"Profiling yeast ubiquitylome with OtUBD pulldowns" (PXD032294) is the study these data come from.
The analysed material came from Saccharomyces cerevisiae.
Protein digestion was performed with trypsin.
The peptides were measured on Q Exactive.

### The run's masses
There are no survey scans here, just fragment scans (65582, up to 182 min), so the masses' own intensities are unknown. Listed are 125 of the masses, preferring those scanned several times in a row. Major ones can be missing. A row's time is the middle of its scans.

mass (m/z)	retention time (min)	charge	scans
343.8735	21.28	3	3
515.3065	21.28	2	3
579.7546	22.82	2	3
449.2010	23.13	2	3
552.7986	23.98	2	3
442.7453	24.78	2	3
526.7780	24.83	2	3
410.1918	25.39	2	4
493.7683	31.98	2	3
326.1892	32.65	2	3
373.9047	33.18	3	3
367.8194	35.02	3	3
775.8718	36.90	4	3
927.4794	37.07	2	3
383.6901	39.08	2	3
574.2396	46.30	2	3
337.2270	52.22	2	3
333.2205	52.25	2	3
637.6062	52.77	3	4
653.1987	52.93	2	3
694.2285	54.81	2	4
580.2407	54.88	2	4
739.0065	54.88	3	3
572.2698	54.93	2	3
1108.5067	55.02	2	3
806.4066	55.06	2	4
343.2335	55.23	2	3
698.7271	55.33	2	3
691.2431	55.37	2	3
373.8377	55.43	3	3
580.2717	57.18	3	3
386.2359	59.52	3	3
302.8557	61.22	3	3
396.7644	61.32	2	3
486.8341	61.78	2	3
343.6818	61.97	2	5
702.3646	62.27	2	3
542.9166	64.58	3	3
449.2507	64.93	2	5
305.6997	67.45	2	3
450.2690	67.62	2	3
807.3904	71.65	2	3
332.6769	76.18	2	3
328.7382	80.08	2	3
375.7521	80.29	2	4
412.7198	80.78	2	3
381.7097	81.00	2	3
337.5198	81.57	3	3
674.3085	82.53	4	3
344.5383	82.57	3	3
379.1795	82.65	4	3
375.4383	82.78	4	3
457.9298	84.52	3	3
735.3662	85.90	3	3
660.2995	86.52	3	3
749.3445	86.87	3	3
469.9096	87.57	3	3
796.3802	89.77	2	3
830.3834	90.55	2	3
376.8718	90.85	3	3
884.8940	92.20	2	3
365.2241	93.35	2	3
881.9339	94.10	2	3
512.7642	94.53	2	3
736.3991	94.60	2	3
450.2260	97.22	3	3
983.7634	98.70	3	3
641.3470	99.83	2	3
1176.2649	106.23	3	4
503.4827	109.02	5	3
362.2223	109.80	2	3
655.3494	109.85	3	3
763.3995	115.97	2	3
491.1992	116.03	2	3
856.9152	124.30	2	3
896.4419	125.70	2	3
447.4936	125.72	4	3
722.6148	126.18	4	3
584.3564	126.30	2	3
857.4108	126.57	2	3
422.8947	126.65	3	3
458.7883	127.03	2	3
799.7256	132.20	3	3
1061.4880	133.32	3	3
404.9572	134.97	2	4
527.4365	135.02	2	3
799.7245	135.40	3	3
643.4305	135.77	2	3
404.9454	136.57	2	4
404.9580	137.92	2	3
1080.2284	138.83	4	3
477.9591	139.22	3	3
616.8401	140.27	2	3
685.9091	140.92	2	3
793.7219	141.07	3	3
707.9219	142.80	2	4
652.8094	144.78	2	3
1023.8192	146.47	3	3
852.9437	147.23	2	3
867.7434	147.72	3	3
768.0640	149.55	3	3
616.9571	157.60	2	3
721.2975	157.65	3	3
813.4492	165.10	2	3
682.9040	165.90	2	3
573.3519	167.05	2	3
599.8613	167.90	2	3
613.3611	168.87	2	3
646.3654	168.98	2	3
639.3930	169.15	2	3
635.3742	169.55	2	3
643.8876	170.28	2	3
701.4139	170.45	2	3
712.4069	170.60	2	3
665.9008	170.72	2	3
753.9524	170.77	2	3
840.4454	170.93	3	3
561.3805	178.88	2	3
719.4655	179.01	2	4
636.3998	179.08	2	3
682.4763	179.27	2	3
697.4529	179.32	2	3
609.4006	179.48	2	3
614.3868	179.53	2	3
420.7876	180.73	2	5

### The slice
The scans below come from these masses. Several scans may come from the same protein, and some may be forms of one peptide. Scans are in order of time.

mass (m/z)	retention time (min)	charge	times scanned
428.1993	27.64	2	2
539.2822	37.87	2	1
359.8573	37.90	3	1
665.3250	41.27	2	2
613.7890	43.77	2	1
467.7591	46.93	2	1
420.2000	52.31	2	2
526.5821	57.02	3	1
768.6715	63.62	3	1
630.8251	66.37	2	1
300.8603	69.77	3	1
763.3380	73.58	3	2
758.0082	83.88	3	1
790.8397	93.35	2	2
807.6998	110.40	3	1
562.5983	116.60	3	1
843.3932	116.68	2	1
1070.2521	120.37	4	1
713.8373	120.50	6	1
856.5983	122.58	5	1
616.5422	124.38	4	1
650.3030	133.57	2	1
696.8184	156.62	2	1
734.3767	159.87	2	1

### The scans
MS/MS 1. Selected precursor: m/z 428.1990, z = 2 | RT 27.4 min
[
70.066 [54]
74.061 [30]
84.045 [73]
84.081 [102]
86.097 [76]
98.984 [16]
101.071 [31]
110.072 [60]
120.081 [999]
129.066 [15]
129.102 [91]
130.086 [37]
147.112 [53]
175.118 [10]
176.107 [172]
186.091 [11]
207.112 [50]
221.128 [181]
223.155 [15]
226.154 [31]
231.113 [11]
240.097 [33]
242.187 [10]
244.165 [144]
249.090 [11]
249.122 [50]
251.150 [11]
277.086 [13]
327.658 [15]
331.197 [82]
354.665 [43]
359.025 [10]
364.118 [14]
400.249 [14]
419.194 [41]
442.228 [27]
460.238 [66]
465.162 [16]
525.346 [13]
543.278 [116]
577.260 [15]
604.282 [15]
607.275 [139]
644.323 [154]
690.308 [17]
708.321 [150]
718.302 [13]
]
Peak assignments: 147.11: y1, 244.17: y2, 331.20: y3, 460.24: y4, 607.28: y5, 708.32: y6, 354.67: y6^2, 249.12: b2, 129.10: y1-18, 130.09: y1-17, 226.15: y2-18, 442.23: y4-18, 543.28: y5-64, 644.32: y6-64, 690.31: y6-18, 231.11: b2-18, 221.13: a2, 419.19: parent-18^2, 249.09: TM[Oxidation] internal, 277.09: M[Oxidation]E internal, 364.12: M[Oxidation]ES internal, 465.16: TM[Oxidation]ES internal, 70.07: immonium P, 74.06: immonium T, 84.05: immonium E-18, 84.08: immonium K-17, 120.08: immonium F
Candidate sequences: {"FTM[Oxidation]ESPK": "99%"}

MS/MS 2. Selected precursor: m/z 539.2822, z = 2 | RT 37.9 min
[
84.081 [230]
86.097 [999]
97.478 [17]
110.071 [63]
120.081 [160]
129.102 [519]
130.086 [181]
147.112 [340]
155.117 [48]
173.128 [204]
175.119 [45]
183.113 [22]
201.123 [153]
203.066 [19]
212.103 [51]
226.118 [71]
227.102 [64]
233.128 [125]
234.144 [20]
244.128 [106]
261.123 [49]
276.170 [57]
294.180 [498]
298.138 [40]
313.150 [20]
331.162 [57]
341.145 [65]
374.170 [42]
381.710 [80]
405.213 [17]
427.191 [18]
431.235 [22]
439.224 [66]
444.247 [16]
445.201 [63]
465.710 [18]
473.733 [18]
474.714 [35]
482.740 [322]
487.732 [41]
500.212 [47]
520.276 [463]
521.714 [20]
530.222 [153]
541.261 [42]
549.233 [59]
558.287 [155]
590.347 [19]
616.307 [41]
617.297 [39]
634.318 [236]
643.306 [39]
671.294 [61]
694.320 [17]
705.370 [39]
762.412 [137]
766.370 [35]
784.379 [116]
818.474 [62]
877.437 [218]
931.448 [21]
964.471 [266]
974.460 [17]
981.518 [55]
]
Peak assignments: 147.11: y1, 294.18: y2, 520.28: y4, 634.32: y5, 762.41: y6, 381.71: y6^2, 877.44: y7, 439.22: y7^2, 964.47: y8, 482.74: y8^2, 201.12: b2, 444.25: b4, 558.29: b5, 784.38: b7, 931.45: b8, 129.10: y1-18, 130.09: y1-17, 276.17: y2-18, 405.21: y3-18, 616.31: y5-18, 617.30: y5-17, 473.73: y8-18^2, 183.11: b2-18, 298.14: b3-18, 541.26: b5-17, 766.37: b7-18, 173.13: a2, 203.07: SD internal, 212.10: NP internal, 227.10: PE internal, 244.13: DK internal, 313.15: SDK-18 internal, 331.16: SDK internal, 341.15: NPE internal, 374.17: PEF internal, 445.20: SDKN internal, 84.08: immonium K-17, 86.10: immonium L/I, 120.08: immonium F
Candidate sequences: {"LSDKNPEFK": "99%"}

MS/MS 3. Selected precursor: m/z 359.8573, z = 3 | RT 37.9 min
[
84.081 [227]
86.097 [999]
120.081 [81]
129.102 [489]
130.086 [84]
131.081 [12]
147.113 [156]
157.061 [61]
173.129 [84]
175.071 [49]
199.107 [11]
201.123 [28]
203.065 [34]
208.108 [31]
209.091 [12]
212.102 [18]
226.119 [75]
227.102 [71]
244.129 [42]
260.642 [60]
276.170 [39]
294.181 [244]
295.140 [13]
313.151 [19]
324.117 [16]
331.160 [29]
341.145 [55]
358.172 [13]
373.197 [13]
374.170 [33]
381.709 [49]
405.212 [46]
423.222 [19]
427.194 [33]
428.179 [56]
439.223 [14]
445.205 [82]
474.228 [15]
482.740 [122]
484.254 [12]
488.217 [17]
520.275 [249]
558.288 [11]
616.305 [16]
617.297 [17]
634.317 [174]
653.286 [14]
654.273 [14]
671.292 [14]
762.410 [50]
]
The same neutral mass as scan 2, at another charge and at about the same time. The peaks in common include that scan's y1, y2, y4, y5, y6, y6^2, y7^2 and y8^2.
Peak assignments: 147.11: y1, 294.18: y2, 423.22: y3, 520.28: y4, 260.64: y4^2, 634.32: y5, 762.41: y6, 381.71: y6^2, 439.22: y7^2, 482.74: y8^2, 201.12: b2, 558.29: b5, 129.10: y1-18, 130.09: y1-17, 276.17: y2-18, 405.21: y3-18, 616.31: y5-18, 617.30: y5-17, 373.20: y6-17^2, 474.23: y8-17^2, 173.13: a2, 175.07: SD-28 internal, 199.11: PE-28 internal, 203.07: SD internal, 209.09: PE-18 internal, 212.10: NP internal, 227.10: PE internal, 244.13: DK internal, 313.15: SDK-18 internal, 331.16: SDK internal, 341.15: NPE internal, 358.17: DKN internal, 374.17: PEF internal, 445.21: SDKN internal, 84.08: immonium K-17, 86.10: immonium L/I, 120.08: immonium F
Candidate sequences: {"LSDKNPEFK": "99%"}

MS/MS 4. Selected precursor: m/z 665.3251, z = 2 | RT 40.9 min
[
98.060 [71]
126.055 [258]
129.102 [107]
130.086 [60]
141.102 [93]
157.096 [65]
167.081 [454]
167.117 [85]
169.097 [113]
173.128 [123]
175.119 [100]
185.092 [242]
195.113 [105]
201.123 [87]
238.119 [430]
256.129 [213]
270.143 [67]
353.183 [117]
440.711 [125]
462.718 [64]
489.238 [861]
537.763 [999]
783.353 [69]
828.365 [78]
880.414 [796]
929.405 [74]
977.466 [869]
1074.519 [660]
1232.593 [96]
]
Peak assignments: 175.12: y1, 880.41: y8, 440.71: y8^2, 977.47: y9, 489.24: y9^2, 1074.52: y10, 537.76: y10^2, 1232.59: y12, 185.09: b2, 256.13: b3, 353.18: b4, 167.08: b2-18, 238.12: b3-18, 157.10: a2, 141.10: AP-28 internal, 167.12: PP-28 internal, 169.10: AP internal, 195.11: PP internal
Candidate sequences: {"PSAPPPGYETASR": "99%"}

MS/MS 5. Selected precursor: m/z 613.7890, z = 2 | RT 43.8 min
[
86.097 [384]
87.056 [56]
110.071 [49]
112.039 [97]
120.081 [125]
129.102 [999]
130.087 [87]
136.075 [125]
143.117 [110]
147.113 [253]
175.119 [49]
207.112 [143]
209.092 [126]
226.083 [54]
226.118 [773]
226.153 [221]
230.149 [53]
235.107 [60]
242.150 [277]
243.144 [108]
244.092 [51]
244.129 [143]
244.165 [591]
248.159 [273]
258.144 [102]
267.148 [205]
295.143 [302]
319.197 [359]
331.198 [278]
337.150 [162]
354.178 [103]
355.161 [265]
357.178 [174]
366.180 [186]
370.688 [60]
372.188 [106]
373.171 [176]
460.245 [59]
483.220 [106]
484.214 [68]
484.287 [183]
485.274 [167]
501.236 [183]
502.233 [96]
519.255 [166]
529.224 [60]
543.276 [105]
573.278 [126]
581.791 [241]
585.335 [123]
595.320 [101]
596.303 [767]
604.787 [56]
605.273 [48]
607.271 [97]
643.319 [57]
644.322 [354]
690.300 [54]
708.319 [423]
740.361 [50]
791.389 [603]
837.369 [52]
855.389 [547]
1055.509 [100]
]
Against scan 1, the neutral mass is about 371.18 Da heavier. The peaks in common include that scan's y1, y2, y3, y4, y5 and y6.
Peak assignments: 147.11: y1, 244.17: y2, 331.20: y3, 460.25: y4, 607.27: y5, 708.32: y6, 855.39: y7, 244.09: b2, 372.19: b3, 519.26: b4, 129.10: y1-18, 130.09: y1-17, 226.15: y2-18, 543.28: y5-64, 644.32: y6-64, 791.39: y7-64, 837.37: y7-18, 226.08: b2-18, 354.18: b3-18, 355.16: b3-17, 502.23: b4-17, 581.79: parent-64^2, 604.79: parent-18^2, 605.27: parent-17^2, 87.06: immonium N, 120.08: immonium F
Candidate sequences: {"[Acetyl]-SNKFTM[Oxidation]ESPK": "99%"}

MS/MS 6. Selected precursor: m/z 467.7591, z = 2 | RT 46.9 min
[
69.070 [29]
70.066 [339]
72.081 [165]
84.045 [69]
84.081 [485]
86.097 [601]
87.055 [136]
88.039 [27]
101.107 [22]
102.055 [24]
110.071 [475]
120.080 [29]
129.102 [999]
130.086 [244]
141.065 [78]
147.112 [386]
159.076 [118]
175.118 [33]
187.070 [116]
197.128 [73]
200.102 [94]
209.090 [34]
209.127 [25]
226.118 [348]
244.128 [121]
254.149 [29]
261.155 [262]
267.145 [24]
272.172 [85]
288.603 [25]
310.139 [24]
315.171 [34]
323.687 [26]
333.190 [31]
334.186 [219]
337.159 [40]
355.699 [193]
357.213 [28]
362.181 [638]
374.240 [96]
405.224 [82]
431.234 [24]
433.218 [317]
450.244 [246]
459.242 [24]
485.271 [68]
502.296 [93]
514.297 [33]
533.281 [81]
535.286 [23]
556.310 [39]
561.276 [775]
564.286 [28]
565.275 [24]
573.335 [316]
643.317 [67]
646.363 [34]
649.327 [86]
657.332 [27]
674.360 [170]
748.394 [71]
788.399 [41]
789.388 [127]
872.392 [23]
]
Peak assignments: 147.11: y1, 261.16: y2, 374.24: y3, 502.30: y4, 573.34: y5, 355.70: y6^2, 362.18: b3, 433.22: b4, 561.28: b5, 674.36: b6, 788.40: b7, 129.10: y1-18, 130.09: y1-17, 244.13: y2-17, 357.21: y3-17, 485.27: y4-17, 556.31: y5-17, 657.33: b6-17, 84.05: a1, 197.13: a2, 334.19: a3, 405.22: a4, 533.28: a5, 646.36: a6, 459.24: parent-17^2, 200.10: AQ internal, 337.16: HAQ internal, 450.24: LHAQ internal, 84.08: immonium K-17, 86.10: immonium L/I, 87.06: immonium N, 101.11: immonium K, 110.07: immonium H
Candidate sequences: {"[Gln->pyro-Glu]-QLHAQINK": "99%"}

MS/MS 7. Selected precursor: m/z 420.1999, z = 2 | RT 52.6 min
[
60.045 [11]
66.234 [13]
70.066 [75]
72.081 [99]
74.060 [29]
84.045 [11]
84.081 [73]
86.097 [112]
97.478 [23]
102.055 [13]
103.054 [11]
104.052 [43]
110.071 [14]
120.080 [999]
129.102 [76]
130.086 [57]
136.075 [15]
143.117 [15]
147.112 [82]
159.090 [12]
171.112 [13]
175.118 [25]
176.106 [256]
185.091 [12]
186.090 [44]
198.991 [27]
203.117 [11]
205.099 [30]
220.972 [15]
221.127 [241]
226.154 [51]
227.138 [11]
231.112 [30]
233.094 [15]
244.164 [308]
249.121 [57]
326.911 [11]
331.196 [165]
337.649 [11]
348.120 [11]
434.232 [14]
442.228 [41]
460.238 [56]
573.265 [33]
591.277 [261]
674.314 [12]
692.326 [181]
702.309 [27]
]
Relative to scan 1, the neutral mass is about 16.00 Da lighter. The peaks in common include that scan's b2, y1, y2, y3 and y4. Shifted by that mass: scan 1's y5 to 591.28, y6 to 692.33.
Peak assignments: 147.11: y1, 244.16: y2, 331.20: y3, 460.24: y4, 591.28: y5, 692.33: y6, 249.12: b2, 129.10: y1-18, 130.09: y1-17, 226.15: y2-18, 227.14: y2-17, 442.23: y4-18, 573.27: y5-18, 674.31: y6-18, 231.11: b2-18, 221.13: a2, 185.09: SP internal, 205.10: TM-28 internal, 233.09: TM internal, 348.12: MES internal, 60.05: immonium S, 70.07: immonium P, 74.06: immonium T, 84.05: immonium E-18, 84.08: immonium K-17, 102.06: immonium E, 104.05: immonium M, 120.08: immonium F
Candidate sequences: {"FTMESPK": "99%"}

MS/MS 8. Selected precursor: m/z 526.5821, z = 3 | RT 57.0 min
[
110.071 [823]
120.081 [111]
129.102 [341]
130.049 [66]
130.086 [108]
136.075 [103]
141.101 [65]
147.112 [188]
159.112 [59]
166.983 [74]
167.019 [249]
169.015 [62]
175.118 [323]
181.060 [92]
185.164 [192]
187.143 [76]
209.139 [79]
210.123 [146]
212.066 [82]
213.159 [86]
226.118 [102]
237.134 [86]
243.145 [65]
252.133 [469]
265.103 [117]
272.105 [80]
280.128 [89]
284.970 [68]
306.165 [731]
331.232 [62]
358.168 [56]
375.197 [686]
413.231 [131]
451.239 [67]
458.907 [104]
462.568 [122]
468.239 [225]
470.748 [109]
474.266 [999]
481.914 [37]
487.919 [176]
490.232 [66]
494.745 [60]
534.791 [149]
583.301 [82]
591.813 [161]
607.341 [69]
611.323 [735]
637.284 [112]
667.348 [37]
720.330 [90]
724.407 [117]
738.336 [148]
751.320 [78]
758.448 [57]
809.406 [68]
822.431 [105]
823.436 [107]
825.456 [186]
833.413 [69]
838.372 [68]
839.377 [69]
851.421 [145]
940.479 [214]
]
Peak assignments: no assignments
Candidate sequences: not identified

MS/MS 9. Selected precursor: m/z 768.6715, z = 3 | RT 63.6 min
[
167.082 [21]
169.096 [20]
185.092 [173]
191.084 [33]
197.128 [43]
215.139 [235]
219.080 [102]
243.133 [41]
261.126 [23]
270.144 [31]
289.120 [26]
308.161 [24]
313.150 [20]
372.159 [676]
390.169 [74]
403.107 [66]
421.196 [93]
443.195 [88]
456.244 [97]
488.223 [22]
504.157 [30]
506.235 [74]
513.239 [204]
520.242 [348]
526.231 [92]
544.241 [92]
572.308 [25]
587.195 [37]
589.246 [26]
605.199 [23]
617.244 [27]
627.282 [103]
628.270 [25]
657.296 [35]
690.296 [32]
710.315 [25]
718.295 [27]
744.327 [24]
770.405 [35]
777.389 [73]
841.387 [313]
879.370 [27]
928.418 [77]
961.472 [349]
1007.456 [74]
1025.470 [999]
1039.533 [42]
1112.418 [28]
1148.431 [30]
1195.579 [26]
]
Peak assignments: 520.24: y4, 657.30: y5, 744.33: y6, 841.39: y7, 421.20: y7^2, 928.42: y8, 1025.47: y9, 513.24: y9^2, 1195.58: y11, 243.13: b2, 390.17: b3, 879.37: b8, 456.24: y4-64, 777.39: y7-64, 961.47: y9-64, 1007.46: y9-18, 372.16: b3-18, 443.20: b4-18, 544.24: b5-18, 1148.43: b11-18, 215.14: a2, 167.08: PS-18 internal, 185.09: PS internal, 191.08: M[Oxidation]A-28 internal, 219.08: M[Oxidation]A internal, 261.13: IM[Oxidation] internal, 403.11: DDDG internal, 506.24: PSPSH internal
Candidate sequences: {"EIM[Oxidation]ATTTDDDGIPSPSHPM[Oxidation]EK": "99%"}

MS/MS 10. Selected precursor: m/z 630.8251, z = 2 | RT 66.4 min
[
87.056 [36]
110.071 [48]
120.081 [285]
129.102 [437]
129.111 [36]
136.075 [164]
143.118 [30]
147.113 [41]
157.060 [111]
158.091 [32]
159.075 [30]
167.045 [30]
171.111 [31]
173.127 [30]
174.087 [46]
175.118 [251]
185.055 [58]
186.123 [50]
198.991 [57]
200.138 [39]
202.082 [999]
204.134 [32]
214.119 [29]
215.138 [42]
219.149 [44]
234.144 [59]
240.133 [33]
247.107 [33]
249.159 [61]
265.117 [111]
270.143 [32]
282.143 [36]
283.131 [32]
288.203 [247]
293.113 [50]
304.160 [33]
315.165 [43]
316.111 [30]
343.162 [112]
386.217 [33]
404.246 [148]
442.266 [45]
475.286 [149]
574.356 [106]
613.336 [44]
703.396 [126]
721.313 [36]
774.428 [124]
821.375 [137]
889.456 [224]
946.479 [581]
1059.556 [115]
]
Peak assignments: 147.11: y1, 234.14: y2, 404.25: y4, 475.29: y5, 574.36: y6, 703.40: y7, 774.43: y8, 889.46: y9, 946.48: y10, 1059.56: y11, 202.08: b2, 315.17: b3, 129.10: y1-18, 185.06: b2-17, 174.09: a2, 143.12: IG-28 internal, 171.11: IG internal, 316.11: N[Deamidated]AE internal, 87.06: immonium N
Candidate sequences: {"SNIGN[Deamidated]AEVAGLSK": "99%"}

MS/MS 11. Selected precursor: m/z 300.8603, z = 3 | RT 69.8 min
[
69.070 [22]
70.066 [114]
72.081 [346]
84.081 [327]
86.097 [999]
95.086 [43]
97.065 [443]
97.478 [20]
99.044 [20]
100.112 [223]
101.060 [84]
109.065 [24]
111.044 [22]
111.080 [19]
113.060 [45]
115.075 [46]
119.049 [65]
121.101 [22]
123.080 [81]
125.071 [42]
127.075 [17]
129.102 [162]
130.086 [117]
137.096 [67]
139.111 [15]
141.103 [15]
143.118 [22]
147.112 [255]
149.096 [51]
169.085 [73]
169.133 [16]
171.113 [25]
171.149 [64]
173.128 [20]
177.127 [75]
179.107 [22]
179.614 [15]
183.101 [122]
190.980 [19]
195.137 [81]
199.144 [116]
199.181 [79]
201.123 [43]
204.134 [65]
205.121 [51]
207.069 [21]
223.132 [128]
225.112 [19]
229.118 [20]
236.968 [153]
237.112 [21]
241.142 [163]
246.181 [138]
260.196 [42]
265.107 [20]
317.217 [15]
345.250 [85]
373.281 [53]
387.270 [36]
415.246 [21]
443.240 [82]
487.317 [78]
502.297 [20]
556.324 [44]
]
Peak assignments: 147.11: y1, 246.18: y2, 345.25: y3, 173.13: y3^2, 443.24: b4, 556.32: b5, 129.10: y1-18, 130.09: y1-17, 415.25: a4, 72.08: immonium V, 84.08: immonium K-17, 86.10: immonium L/I
Candidate sequences: {"KWAGLVVK": "95%"}

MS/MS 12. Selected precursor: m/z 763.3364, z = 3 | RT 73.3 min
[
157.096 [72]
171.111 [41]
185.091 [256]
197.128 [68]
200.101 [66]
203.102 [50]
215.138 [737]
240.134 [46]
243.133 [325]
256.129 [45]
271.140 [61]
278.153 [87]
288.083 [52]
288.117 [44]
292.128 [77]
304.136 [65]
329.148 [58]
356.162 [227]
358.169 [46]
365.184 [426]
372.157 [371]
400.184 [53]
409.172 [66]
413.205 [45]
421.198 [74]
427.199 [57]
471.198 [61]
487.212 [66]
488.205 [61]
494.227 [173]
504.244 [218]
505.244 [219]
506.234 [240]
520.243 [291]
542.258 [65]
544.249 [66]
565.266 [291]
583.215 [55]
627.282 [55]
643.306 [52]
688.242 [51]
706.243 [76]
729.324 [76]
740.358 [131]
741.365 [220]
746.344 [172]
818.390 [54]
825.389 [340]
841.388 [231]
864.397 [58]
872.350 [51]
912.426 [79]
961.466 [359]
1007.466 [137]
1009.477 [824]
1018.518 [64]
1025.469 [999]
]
Compared with scan 9, this peptide measures about 16.01 Da lighter. Shared peaks include scan 9's b2. Moved by the same mass, divided by the ion's charge: that scan's y4 to 504.24, y7 to 825.39, y7^2 to 413.21, y8 to 912.43, y9 to 1009.48.
Peak assignments: 504.24: y4, 825.39: y7, 413.21: y7^2, 912.43: y8, 1009.48: y9, 505.24: y9^2, 243.13: b2, 356.16: y6-17^2, 372.16: b3-18, 544.25: b5-18, 746.34: b7-18, 215.14: a2, 288.08: DDG internal, 506.23: PSPSH internal
Candidate sequences: {"EIM[Oxidation]ATTTDDDGIPSPSHPMEK": "60%", "EIMATTTDDDGIPSPSHPM[Oxidation]EK": "30%"}
The site of the modification is ambiguous.

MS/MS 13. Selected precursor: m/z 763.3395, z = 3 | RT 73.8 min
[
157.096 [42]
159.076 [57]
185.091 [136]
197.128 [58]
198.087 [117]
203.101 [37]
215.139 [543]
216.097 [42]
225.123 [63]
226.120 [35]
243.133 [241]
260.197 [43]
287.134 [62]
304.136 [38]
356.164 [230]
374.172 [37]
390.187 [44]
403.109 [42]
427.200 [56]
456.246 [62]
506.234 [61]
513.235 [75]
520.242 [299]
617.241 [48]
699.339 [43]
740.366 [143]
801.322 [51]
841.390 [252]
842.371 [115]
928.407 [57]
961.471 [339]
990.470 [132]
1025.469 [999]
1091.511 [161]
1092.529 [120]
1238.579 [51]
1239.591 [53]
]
Against scan 9, the neutral mass is about 16.00 Da lighter. Recurring here: scan 9's b2, y4, y7, y8, y9 and y9^2. Moved by the same mass: that scan's b3 to 374.17.
Peak assignments: 520.24: y4, 841.39: y7, 928.41: y8, 1025.47: y9, 513.24: y9^2, 243.13: b2, 374.17: b3, 456.25: y4-64, 961.47: y9-64, 225.12: b2-18, 356.16: b3-18, 427.20: b4-18, 215.14: a2, 157.10: PS-28 internal, 185.09: PS internal, 203.10: TT internal, 403.11: DDDG internal, 506.23: PSPSH internal
Candidate sequences: {"EIMATTTDDDGIPSPSHPM[Oxidation]EK": "90%"}

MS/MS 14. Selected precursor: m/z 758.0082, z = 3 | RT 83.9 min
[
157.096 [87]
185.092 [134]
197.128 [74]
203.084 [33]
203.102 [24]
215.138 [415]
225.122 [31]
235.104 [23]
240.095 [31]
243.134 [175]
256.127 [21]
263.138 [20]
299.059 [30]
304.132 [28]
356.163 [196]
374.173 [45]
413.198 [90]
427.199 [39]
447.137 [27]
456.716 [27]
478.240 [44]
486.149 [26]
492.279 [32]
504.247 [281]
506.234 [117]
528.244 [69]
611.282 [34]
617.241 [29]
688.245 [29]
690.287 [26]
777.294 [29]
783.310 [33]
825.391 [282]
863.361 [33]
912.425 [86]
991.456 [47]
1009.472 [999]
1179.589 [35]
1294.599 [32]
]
Relative to scan 13, the neutral mass is about 15.99 Da lighter. Recurring here: that scan's b2 and b3. Shifted by that mass: that scan's y4 to 504.25, y7 to 825.39, y8 to 912.43, y9 to 1009.47.
Peak assignments: 504.25: y4, 825.39: y7, 413.20: y7^2, 912.43: y8, 456.72: y8^2, 1009.47: y9, 1179.59: y11, 1294.60: y12, 243.13: b2, 374.17: b3, 991.46: y9-18, 225.12: b2-18, 356.16: b3-18, 427.20: b4-18, 528.24: b5-18, 215.14: a2, 157.10: PS-28 internal, 185.09: PS internal, 203.08: MA internal, 203.10: TT internal, 304.13: MAT internal, 447.14: TDDD internal, 506.23: PSPSH internal
Candidate sequences: {"EIMATTTDDDGIPSPSHPMEK": "90%"}

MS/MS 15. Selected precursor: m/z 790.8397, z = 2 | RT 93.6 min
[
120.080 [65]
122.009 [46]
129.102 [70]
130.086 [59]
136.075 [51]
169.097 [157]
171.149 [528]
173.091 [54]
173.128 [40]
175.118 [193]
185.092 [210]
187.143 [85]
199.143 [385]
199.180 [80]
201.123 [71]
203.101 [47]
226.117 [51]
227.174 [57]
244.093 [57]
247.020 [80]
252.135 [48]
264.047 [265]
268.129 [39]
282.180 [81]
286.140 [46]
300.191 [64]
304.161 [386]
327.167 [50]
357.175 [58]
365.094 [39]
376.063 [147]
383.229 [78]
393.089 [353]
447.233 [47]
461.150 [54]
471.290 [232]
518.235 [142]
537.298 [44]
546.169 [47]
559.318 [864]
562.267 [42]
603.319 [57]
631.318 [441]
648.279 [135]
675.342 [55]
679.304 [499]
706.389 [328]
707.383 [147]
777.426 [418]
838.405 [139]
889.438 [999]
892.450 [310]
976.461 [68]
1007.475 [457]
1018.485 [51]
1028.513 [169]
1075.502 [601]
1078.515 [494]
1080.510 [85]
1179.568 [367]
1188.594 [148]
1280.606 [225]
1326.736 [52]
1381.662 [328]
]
Peak assignments: 175.12: y1, 304.16: y2, 679.30: y5, 889.44: y7, 1018.49: y8, 1075.50: y9, 1188.59: y10, 264.05: b2, 393.09: b3, 247.02: b2-17, 376.06: b3-17, 546.17: b5-17, 122.01: a1, 365.09: a3, 357.18: NEL internal, 136.08: immonium Y
Candidate sequences: {"C[Methylthio]NELGEPIPYDER": "99%"}

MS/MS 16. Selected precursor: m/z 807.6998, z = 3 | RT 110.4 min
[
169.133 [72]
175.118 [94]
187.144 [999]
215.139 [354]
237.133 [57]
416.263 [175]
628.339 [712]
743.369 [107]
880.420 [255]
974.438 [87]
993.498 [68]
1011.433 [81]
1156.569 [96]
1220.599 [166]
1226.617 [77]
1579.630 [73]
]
Peak assignments: 175.12: y1, 416.26: y3, 628.34: y5, 743.37: y6, 880.42: y7, 993.50: y8, 1156.57: y9, 1011.43: y16^2, 215.14: b2, 187.14: a2
Candidate sequences: {"TIANFEETDDEYLHDPDLQR": "90%"}

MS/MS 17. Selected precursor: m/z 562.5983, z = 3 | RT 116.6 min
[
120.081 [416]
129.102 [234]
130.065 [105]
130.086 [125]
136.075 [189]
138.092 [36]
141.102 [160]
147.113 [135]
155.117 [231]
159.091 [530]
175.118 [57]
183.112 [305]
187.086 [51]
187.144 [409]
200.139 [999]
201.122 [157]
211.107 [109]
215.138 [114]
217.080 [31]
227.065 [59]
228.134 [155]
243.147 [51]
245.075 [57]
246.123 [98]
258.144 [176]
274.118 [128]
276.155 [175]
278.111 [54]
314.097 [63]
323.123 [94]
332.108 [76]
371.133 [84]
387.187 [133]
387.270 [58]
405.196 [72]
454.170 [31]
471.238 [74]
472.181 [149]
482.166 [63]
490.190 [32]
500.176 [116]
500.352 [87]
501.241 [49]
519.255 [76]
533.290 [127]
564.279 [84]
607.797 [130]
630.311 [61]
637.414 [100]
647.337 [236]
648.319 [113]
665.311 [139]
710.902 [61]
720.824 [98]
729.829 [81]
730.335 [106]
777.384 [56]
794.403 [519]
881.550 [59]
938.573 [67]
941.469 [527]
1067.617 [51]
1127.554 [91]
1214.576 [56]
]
Peak assignments: 147.11: y1, 276.16: y2, 405.20: y3, 533.29: y4, 647.34: y5, 794.40: y6, 941.47: y7, 471.24: y7^2, 1127.55: y8, 564.28: y8^2, 1214.58: y9, 607.80: y9^2, 665.31: y10^2, 729.83: y11^2, 228.13: b2, 129.10: y1-18, 130.09: y1-17, 258.14: y2-18, 387.19: y3-18, 630.31: y5-17, 777.38: y6-17, 720.82: y11-18^2, 211.11: b2-17, 200.14: a2, 217.08: ED-28 internal, 227.07: ED-18 internal, 243.15: NK internal, 245.08: ED internal, 246.12: SW-28 internal, 274.12: SW internal, 314.10: EDS-18 internal, 332.11: EDS internal, 519.26: FNKE internal, 120.08: immonium F, 159.09: immonium W, 730.34: y11^2 M+1
Candidate sequences: {"NLEDSWFFNKEEK": "99%"}

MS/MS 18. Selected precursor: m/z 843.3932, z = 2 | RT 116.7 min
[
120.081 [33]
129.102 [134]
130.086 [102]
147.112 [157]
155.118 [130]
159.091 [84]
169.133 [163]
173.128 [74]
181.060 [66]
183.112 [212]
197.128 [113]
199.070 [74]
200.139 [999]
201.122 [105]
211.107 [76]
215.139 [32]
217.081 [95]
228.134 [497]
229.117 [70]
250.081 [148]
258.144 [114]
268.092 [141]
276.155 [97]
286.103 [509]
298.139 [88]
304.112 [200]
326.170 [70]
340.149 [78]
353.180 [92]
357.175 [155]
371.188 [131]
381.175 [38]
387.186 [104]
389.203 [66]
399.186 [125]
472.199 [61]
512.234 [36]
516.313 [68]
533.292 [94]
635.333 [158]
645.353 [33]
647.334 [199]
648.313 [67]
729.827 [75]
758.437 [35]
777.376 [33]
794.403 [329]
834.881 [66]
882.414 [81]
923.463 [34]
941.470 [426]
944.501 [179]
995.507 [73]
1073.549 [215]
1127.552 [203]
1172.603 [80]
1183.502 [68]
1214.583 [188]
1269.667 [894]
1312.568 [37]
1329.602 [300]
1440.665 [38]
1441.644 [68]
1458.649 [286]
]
Same neutral mass as scan 17, in a different charge state and at about the same time. The peaks in common include scan 17's y2, y4, y5, y6, y7, y8, y9 and y11^2.
Peak assignments: 147.11: y1, 276.16: y2, 533.29: y4, 647.33: y5, 794.40: y6, 941.47: y7, 1127.55: y8, 1214.58: y9, 1329.60: y10, 1458.65: y11, 729.83: y11^2, 228.13: b2, 357.18: b3, 472.20: b4, 129.10: y1-18, 130.09: y1-17, 258.14: y2-18, 387.19: y3-18, 777.38: y6-17, 923.46: y7-18, 211.11: b2-17, 340.15: b3-17, 200.14: a2, 834.88: parent-17^2, 120.08: immonium F, 159.09: immonium W
Candidate sequences: {"NLEDSWFFNKEEK": "99%"}
Likely also present: ESSIPVEGELEQLQK [z=2] - 217.08: b2, 304.11: b3, 516.31: y4, 645.35: y5, 758.44: y6, 944.50: y8, 1073.55: y9, 1269.67: y11

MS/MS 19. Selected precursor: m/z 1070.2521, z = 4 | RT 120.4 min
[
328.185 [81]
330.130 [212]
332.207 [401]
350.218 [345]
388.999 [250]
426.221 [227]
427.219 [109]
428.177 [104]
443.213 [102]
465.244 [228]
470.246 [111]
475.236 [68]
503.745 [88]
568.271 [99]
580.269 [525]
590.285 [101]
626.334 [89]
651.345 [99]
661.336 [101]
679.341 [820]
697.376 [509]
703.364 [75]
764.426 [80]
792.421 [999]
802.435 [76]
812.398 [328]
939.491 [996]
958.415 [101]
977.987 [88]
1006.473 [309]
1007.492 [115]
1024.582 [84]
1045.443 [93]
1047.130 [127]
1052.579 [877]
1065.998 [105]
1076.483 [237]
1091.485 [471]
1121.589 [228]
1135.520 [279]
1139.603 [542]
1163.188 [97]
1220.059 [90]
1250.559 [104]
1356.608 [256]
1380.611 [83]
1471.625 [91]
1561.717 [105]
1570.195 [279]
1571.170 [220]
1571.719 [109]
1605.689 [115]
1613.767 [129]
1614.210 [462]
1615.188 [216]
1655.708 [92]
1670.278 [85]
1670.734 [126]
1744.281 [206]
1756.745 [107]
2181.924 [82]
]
Peak assignments: 426.22: y3, 626.33: y5, 697.38: y6, 812.40: y7, 475.24: y8^2, 1006.47: y9, 503.75: y9^2, 1135.52: y10, 568.27: y10^2, 1250.56: y11, 1091.49: y19^2, 1220.06: y21^2, 1356.61: y24^2, 1570.20: y28^2, 1047.13: y28^3, 1670.28: y30^2, 350.22: b3, 465.24: b4, 580.27: b5, 679.34: b6, 792.42: b7, 939.49: b8, 470.25: b8^2, 1052.58: b9, 1139.60: b10, 332.21: b3-18, 661.34: b6-18, 1121.59: b10-18, 651.35: a6, 764.43: a7, 1024.58: a9, 1066.00: parent-17^4, 328.19: LVD internal, 330.13: VDD internal, 427.22: PTEV internal, 428.18: PTND internal, 443.21: LVDD internal
Candidate sequences: {"HLVDDVLFISPTNDGSEEKPTEVTFQEDEGHDASLHNR": "99%"}

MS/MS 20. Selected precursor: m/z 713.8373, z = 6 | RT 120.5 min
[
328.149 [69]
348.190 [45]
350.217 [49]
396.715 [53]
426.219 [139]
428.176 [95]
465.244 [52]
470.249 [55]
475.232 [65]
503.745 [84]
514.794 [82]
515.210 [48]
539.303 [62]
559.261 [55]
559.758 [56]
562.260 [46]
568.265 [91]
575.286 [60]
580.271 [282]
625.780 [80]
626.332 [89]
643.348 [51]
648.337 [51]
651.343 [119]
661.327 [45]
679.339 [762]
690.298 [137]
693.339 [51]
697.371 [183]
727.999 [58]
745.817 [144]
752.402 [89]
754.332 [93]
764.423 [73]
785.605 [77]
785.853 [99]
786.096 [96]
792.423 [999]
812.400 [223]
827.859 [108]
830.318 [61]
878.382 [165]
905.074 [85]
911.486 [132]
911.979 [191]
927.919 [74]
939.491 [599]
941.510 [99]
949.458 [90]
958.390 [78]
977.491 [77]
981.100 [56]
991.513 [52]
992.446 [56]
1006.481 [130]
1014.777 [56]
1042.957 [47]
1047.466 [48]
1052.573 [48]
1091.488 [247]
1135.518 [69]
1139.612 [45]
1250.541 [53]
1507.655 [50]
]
Same neutral mass as scan 19, at another charge and at about the same time. The peaks in common include that scan's y7, y8^2, y9, y9^2, y10, y10^2, y11 and y19^2.
Peak assignments: 426.22: y3, 539.30: y4, 626.33: y5, 697.37: y6, 812.40: y7, 949.46: y8, 475.23: y8^2, 1006.48: y9, 503.75: y9^2, 1135.52: y10, 568.27: y10^2, 1250.54: y11, 625.78: y11^2, 690.30: y12^2, 1507.66: y13, 754.33: y13^2, 827.86: y14^2, 878.38: y15^2, 927.92: y16^2, 992.45: y17^2, 1042.96: y18^2, 1091.49: y19^2, 728.00: y19^3, 981.10: y26^3, 1014.78: y27^3, 350.22: b3, 465.24: b4, 580.27: b5, 679.34: b6, 792.42: b7, 396.72: b7^2, 939.49: b8, 470.25: b8^2, 1052.57: b9, 1139.61: b10, 559.26: y10-18^2, 559.76: y10-17^2, 745.82: y13-17^2, 562.26: b5-18, 661.33: b6-18, 651.34: a6, 764.42: a7, 328.15: PTE internal, 348.19: FIS internal, 428.18: PTND internal
Candidate sequences: {"HLVDDVLFISPTNDGSEEKPTEVTFQEDEGHDASLHNR": "99%"}

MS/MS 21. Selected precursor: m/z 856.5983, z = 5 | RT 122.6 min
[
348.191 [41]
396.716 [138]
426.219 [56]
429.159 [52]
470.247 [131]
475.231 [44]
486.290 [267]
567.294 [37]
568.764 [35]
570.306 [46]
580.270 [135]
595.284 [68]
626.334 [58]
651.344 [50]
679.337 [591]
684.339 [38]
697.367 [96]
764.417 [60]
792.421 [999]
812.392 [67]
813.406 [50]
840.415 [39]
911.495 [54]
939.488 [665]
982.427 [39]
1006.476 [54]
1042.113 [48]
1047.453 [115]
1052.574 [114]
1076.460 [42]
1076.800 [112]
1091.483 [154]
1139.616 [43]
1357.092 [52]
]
Relative to scan 20, the neutral mass is about 0.97 Da heavier. Shared peaks include scan 20's b10, y3, y5, y6, y7, y8^2, y9 and y19^2.
Peak assignments: 426.22: y3, 626.33: y5, 697.37: y6, 812.39: y7, 475.23: y8^2, 1006.48: y9, 1091.48: y19^2, 1047.45: y28^3, 1076.46: y29^3, 580.27: b5, 679.34: b6, 792.42: b7, 396.72: b7^2, 939.49: b8, 470.25: b8^2, 1052.57: b9, 1139.62: b10, 570.31: b10^2, 651.34: a6, 911.50: a8, 348.19: FIS internal, 429.16: PTN[Deamidated]D internal, 1076.80: y29^3 M+1
Candidate sequences: {"HLVDDVLFISPTN[Deamidated]DGSEEKPTEVTFQEDEGHDASLHNR": "60%", "HLVDDVLFISPTNDGSEEKPTEVTFQEDEGHDASLHNR via the M+1 peak": "10%", "HLVDDVLFISPTNDGSEEKPTEVTFQ[Deamidated]EDEGHDASLHNR": "5%"}

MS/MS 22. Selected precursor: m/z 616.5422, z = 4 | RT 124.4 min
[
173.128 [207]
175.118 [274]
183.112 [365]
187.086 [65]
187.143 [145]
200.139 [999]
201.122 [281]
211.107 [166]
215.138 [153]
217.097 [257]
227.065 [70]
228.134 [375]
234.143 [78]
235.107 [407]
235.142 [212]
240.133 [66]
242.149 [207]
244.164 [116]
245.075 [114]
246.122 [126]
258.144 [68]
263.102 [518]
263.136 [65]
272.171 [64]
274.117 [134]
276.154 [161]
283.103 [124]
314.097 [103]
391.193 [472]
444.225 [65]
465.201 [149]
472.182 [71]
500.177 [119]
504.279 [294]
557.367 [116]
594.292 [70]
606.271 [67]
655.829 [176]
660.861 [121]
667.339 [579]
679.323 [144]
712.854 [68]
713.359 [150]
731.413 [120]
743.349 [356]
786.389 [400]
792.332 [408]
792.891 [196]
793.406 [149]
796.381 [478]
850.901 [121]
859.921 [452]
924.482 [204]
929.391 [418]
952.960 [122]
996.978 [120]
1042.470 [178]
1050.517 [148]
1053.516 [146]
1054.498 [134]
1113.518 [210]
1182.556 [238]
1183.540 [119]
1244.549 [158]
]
Against scan 17, the neutral mass is about 777.37 Da heavier. The peaks in common include scan 17's b2. Moved by the same mass, divided by the ion's charge: that scan's y1 to 924.48 (y7 here), y2 to 1053.52 (y8 here), y3 to 1182.56 (y9 here), y7^2 to 859.92 (y13^2 here), y8^2 to 952.96 (y14^2 here).
Peak assignments: 175.12: y1, 391.19: y3, 504.28: y4, 667.34: y5, 796.38: y6, 924.48: y7, 1053.52: y8, 1182.56: y9, 655.83: y10^2, 712.85: y11^2, 786.39: y12^2, 859.92: y13^2, 952.96: y14^2, 228.13: b2, 211.11: b2-17, 200.14: a2, 173.13: IS-28 internal, 183.11: IS-18 internal, 201.12: IS internal, 227.07: ED-18 internal, 240.13: KE-18 internal, 245.08: ED internal, 246.12: SW-28 internal, 258.14: KE internal, 274.12: SW internal
Candidate sequences: {"NLEDSWFFNKEEKEYISER": "99%"}

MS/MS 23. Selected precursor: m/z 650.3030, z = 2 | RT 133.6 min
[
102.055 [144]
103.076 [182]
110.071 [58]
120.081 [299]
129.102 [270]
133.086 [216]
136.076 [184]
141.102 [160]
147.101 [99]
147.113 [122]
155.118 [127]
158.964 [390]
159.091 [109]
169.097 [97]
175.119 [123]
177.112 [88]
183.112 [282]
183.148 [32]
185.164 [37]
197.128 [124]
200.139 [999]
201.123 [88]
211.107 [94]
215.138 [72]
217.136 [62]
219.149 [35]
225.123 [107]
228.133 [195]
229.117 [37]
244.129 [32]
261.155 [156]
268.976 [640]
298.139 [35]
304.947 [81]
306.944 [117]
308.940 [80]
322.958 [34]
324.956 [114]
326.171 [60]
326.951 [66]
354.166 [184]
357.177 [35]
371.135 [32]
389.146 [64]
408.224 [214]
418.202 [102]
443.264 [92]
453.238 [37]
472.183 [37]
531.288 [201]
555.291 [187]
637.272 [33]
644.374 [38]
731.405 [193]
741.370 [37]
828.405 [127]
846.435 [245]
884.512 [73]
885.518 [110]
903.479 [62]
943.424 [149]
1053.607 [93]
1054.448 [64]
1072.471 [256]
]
Compared with scan 18, the neutral mass is about 386.18 Da lighter. Recurring here: scan 18's b2, b3 and y1. Shifted by that mass: that scan's y5 to 261.16 (y2 here), y6 to 408.22 (y3 here), y7 to 555.29 (y4 here), y8 to 741.37 (y5 here), y9 to 828.41 (y6 here).
Peak assignments: 147.11: y1, 261.16: y2, 408.22: y3, 555.29: y4, 741.37: y5, 828.41: y6, 943.42: y7, 1072.47: y8, 228.13: b2, 357.18: b3, 129.10: y1-18, 244.13: y2-17, 211.11: b2-17, 200.14: a2, 371.14: DSW-18 internal, 389.15: DSW internal, 102.06: immonium E, 120.08: immonium F, 159.09: immonium W
Candidate sequences: {"NLEDSWFFNK": "99%"}

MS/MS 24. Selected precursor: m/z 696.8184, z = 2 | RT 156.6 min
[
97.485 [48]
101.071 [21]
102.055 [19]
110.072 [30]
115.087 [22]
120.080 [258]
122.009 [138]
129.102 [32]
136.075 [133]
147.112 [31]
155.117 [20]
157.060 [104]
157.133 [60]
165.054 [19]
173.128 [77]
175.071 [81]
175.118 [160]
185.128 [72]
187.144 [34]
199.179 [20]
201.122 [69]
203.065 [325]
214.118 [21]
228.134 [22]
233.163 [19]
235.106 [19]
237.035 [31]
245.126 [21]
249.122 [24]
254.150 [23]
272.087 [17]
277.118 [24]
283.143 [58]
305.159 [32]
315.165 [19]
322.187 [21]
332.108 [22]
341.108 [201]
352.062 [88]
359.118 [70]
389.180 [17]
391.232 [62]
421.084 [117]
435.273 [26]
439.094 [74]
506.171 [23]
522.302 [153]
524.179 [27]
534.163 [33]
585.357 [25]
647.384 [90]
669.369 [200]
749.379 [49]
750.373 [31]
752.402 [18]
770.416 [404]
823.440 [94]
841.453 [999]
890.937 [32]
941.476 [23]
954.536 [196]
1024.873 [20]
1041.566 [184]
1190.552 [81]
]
Peak assignments: 175.12: y1, 322.19: y2, 435.27: y3, 522.30: y4, 669.37: y5, 770.42: y6, 841.45: y7, 954.54: y8, 1041.57: y9, 203.07: b2, 352.06: b3, 439.09: b4, 305.16: y2-17, 752.40: y6-18, 823.44: y7-18, 421.08: b4-18, 534.16: b5-18, 175.07: a2, 157.13: IA-28 internal, 173.13: SI-28 internal, 185.13: IA internal, 201.12: SI internal, 235.11: FS internal, 237.04: C[Methylthio]S internal, 249.12: TF internal, 120.08: immonium F
Candidate sequences: {"SDC[Methylthio]SIATFSLFR": "99%"}

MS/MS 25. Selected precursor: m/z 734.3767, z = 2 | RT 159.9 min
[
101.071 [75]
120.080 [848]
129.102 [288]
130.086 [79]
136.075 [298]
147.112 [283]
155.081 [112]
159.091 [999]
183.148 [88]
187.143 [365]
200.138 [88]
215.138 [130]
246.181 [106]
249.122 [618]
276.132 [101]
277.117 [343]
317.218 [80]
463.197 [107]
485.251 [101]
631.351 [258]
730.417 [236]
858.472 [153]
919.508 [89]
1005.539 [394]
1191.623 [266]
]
Peak assignments: 147.11: y1, 246.18: y2, 317.22: y3, 631.35: y5, 730.42: y6, 858.47: y7, 1005.54: y8, 1191.62: y9, 277.12: b2, 463.20: b3, 129.10: y1-18, 130.09: y1-17, 249.12: a2, 276.13: FQ internal, 485.25: VWQA internal, 101.07: immonium Q, 120.08: immonium F, 159.09: immonium W
Candidate sequences: {"FEWFQVWQAVK": "99%"}

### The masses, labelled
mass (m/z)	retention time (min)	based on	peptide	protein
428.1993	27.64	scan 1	FTM[Oxidation]ESPK	TNA1
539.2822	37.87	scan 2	LSDKNPEFK	TNA1
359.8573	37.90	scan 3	LSDKNPEFK	TNA1
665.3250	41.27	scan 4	PSAPPPGYETASR	YDL012C
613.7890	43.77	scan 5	[Acetyl]-SNKFTM[Oxidation]ESPK	TNA1
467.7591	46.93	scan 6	[Gln->pyro-Glu]-QLHAQINK	STE4
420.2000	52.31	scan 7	FTMESPK	TNA1
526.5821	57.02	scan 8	unknown	-
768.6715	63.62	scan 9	EIM[Oxidation]ATTTDDDGIPSPSHPM[Oxidation]EK	TNA1
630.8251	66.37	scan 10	SNIGN[Deamidated]AEVAGLSK	TNA1
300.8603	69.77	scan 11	KWAGLVVK	PMC1
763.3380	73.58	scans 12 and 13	EIMATTTDDDGIPSPSHPM[Oxidation]EK	TNA1
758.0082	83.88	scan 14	EIMATTTDDDGIPSPSHPMEK	TNA1
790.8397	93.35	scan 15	C[Methylthio]NELGEPIPYDER	TNA1
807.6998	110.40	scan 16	TIANFEETDDEYLHDPDLQR	YLR352W
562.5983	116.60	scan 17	NLEDSWFFNKEEK	TNA1
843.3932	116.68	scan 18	NLEDSWFFNKEEK	TNA1
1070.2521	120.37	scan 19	HLVDDVLFISPTNDGSEEKPTEVTFQEDEGHDASLHNR	TNA1
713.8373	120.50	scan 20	HLVDDVLFISPTNDGSEEKPTEVTFQEDEGHDASLHNR	TNA1
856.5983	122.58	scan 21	HLVDDVLFISPTN[Deamidated]DGSEEKPTEVTFQEDEGHDASLHNR (uncertain)	TNA1, if the peptide is right
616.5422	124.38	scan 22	NLEDSWFFNKEEKEYISER	TNA1
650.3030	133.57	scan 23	NLEDSWFFNK	TNA1
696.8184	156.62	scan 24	SDC[Methylthio]SIATFSLFR	STE4
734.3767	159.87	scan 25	FEWFQVWQAVK	TNA1

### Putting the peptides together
- Scans 1, 2, 3, 5, 7, 9, 10, 12, 13, 14, 15, 17, 18, 19, 20, 22, 23 and 25: 11 peptides of High-affinity nicotinic acid transporter (TNA1, P53322). These scans cover residues 2-49, 62-82, 108-120, 274-292, 305-315 and 510-531 of its 534 residues. Scan 21 may belong here too.
- Scans 6 and 24: 2 peptides of Guanine nucleotide-binding protein subunit beta (STE4, P18851). These scans cover residues 48-55 and 301-312 of its 423 residues.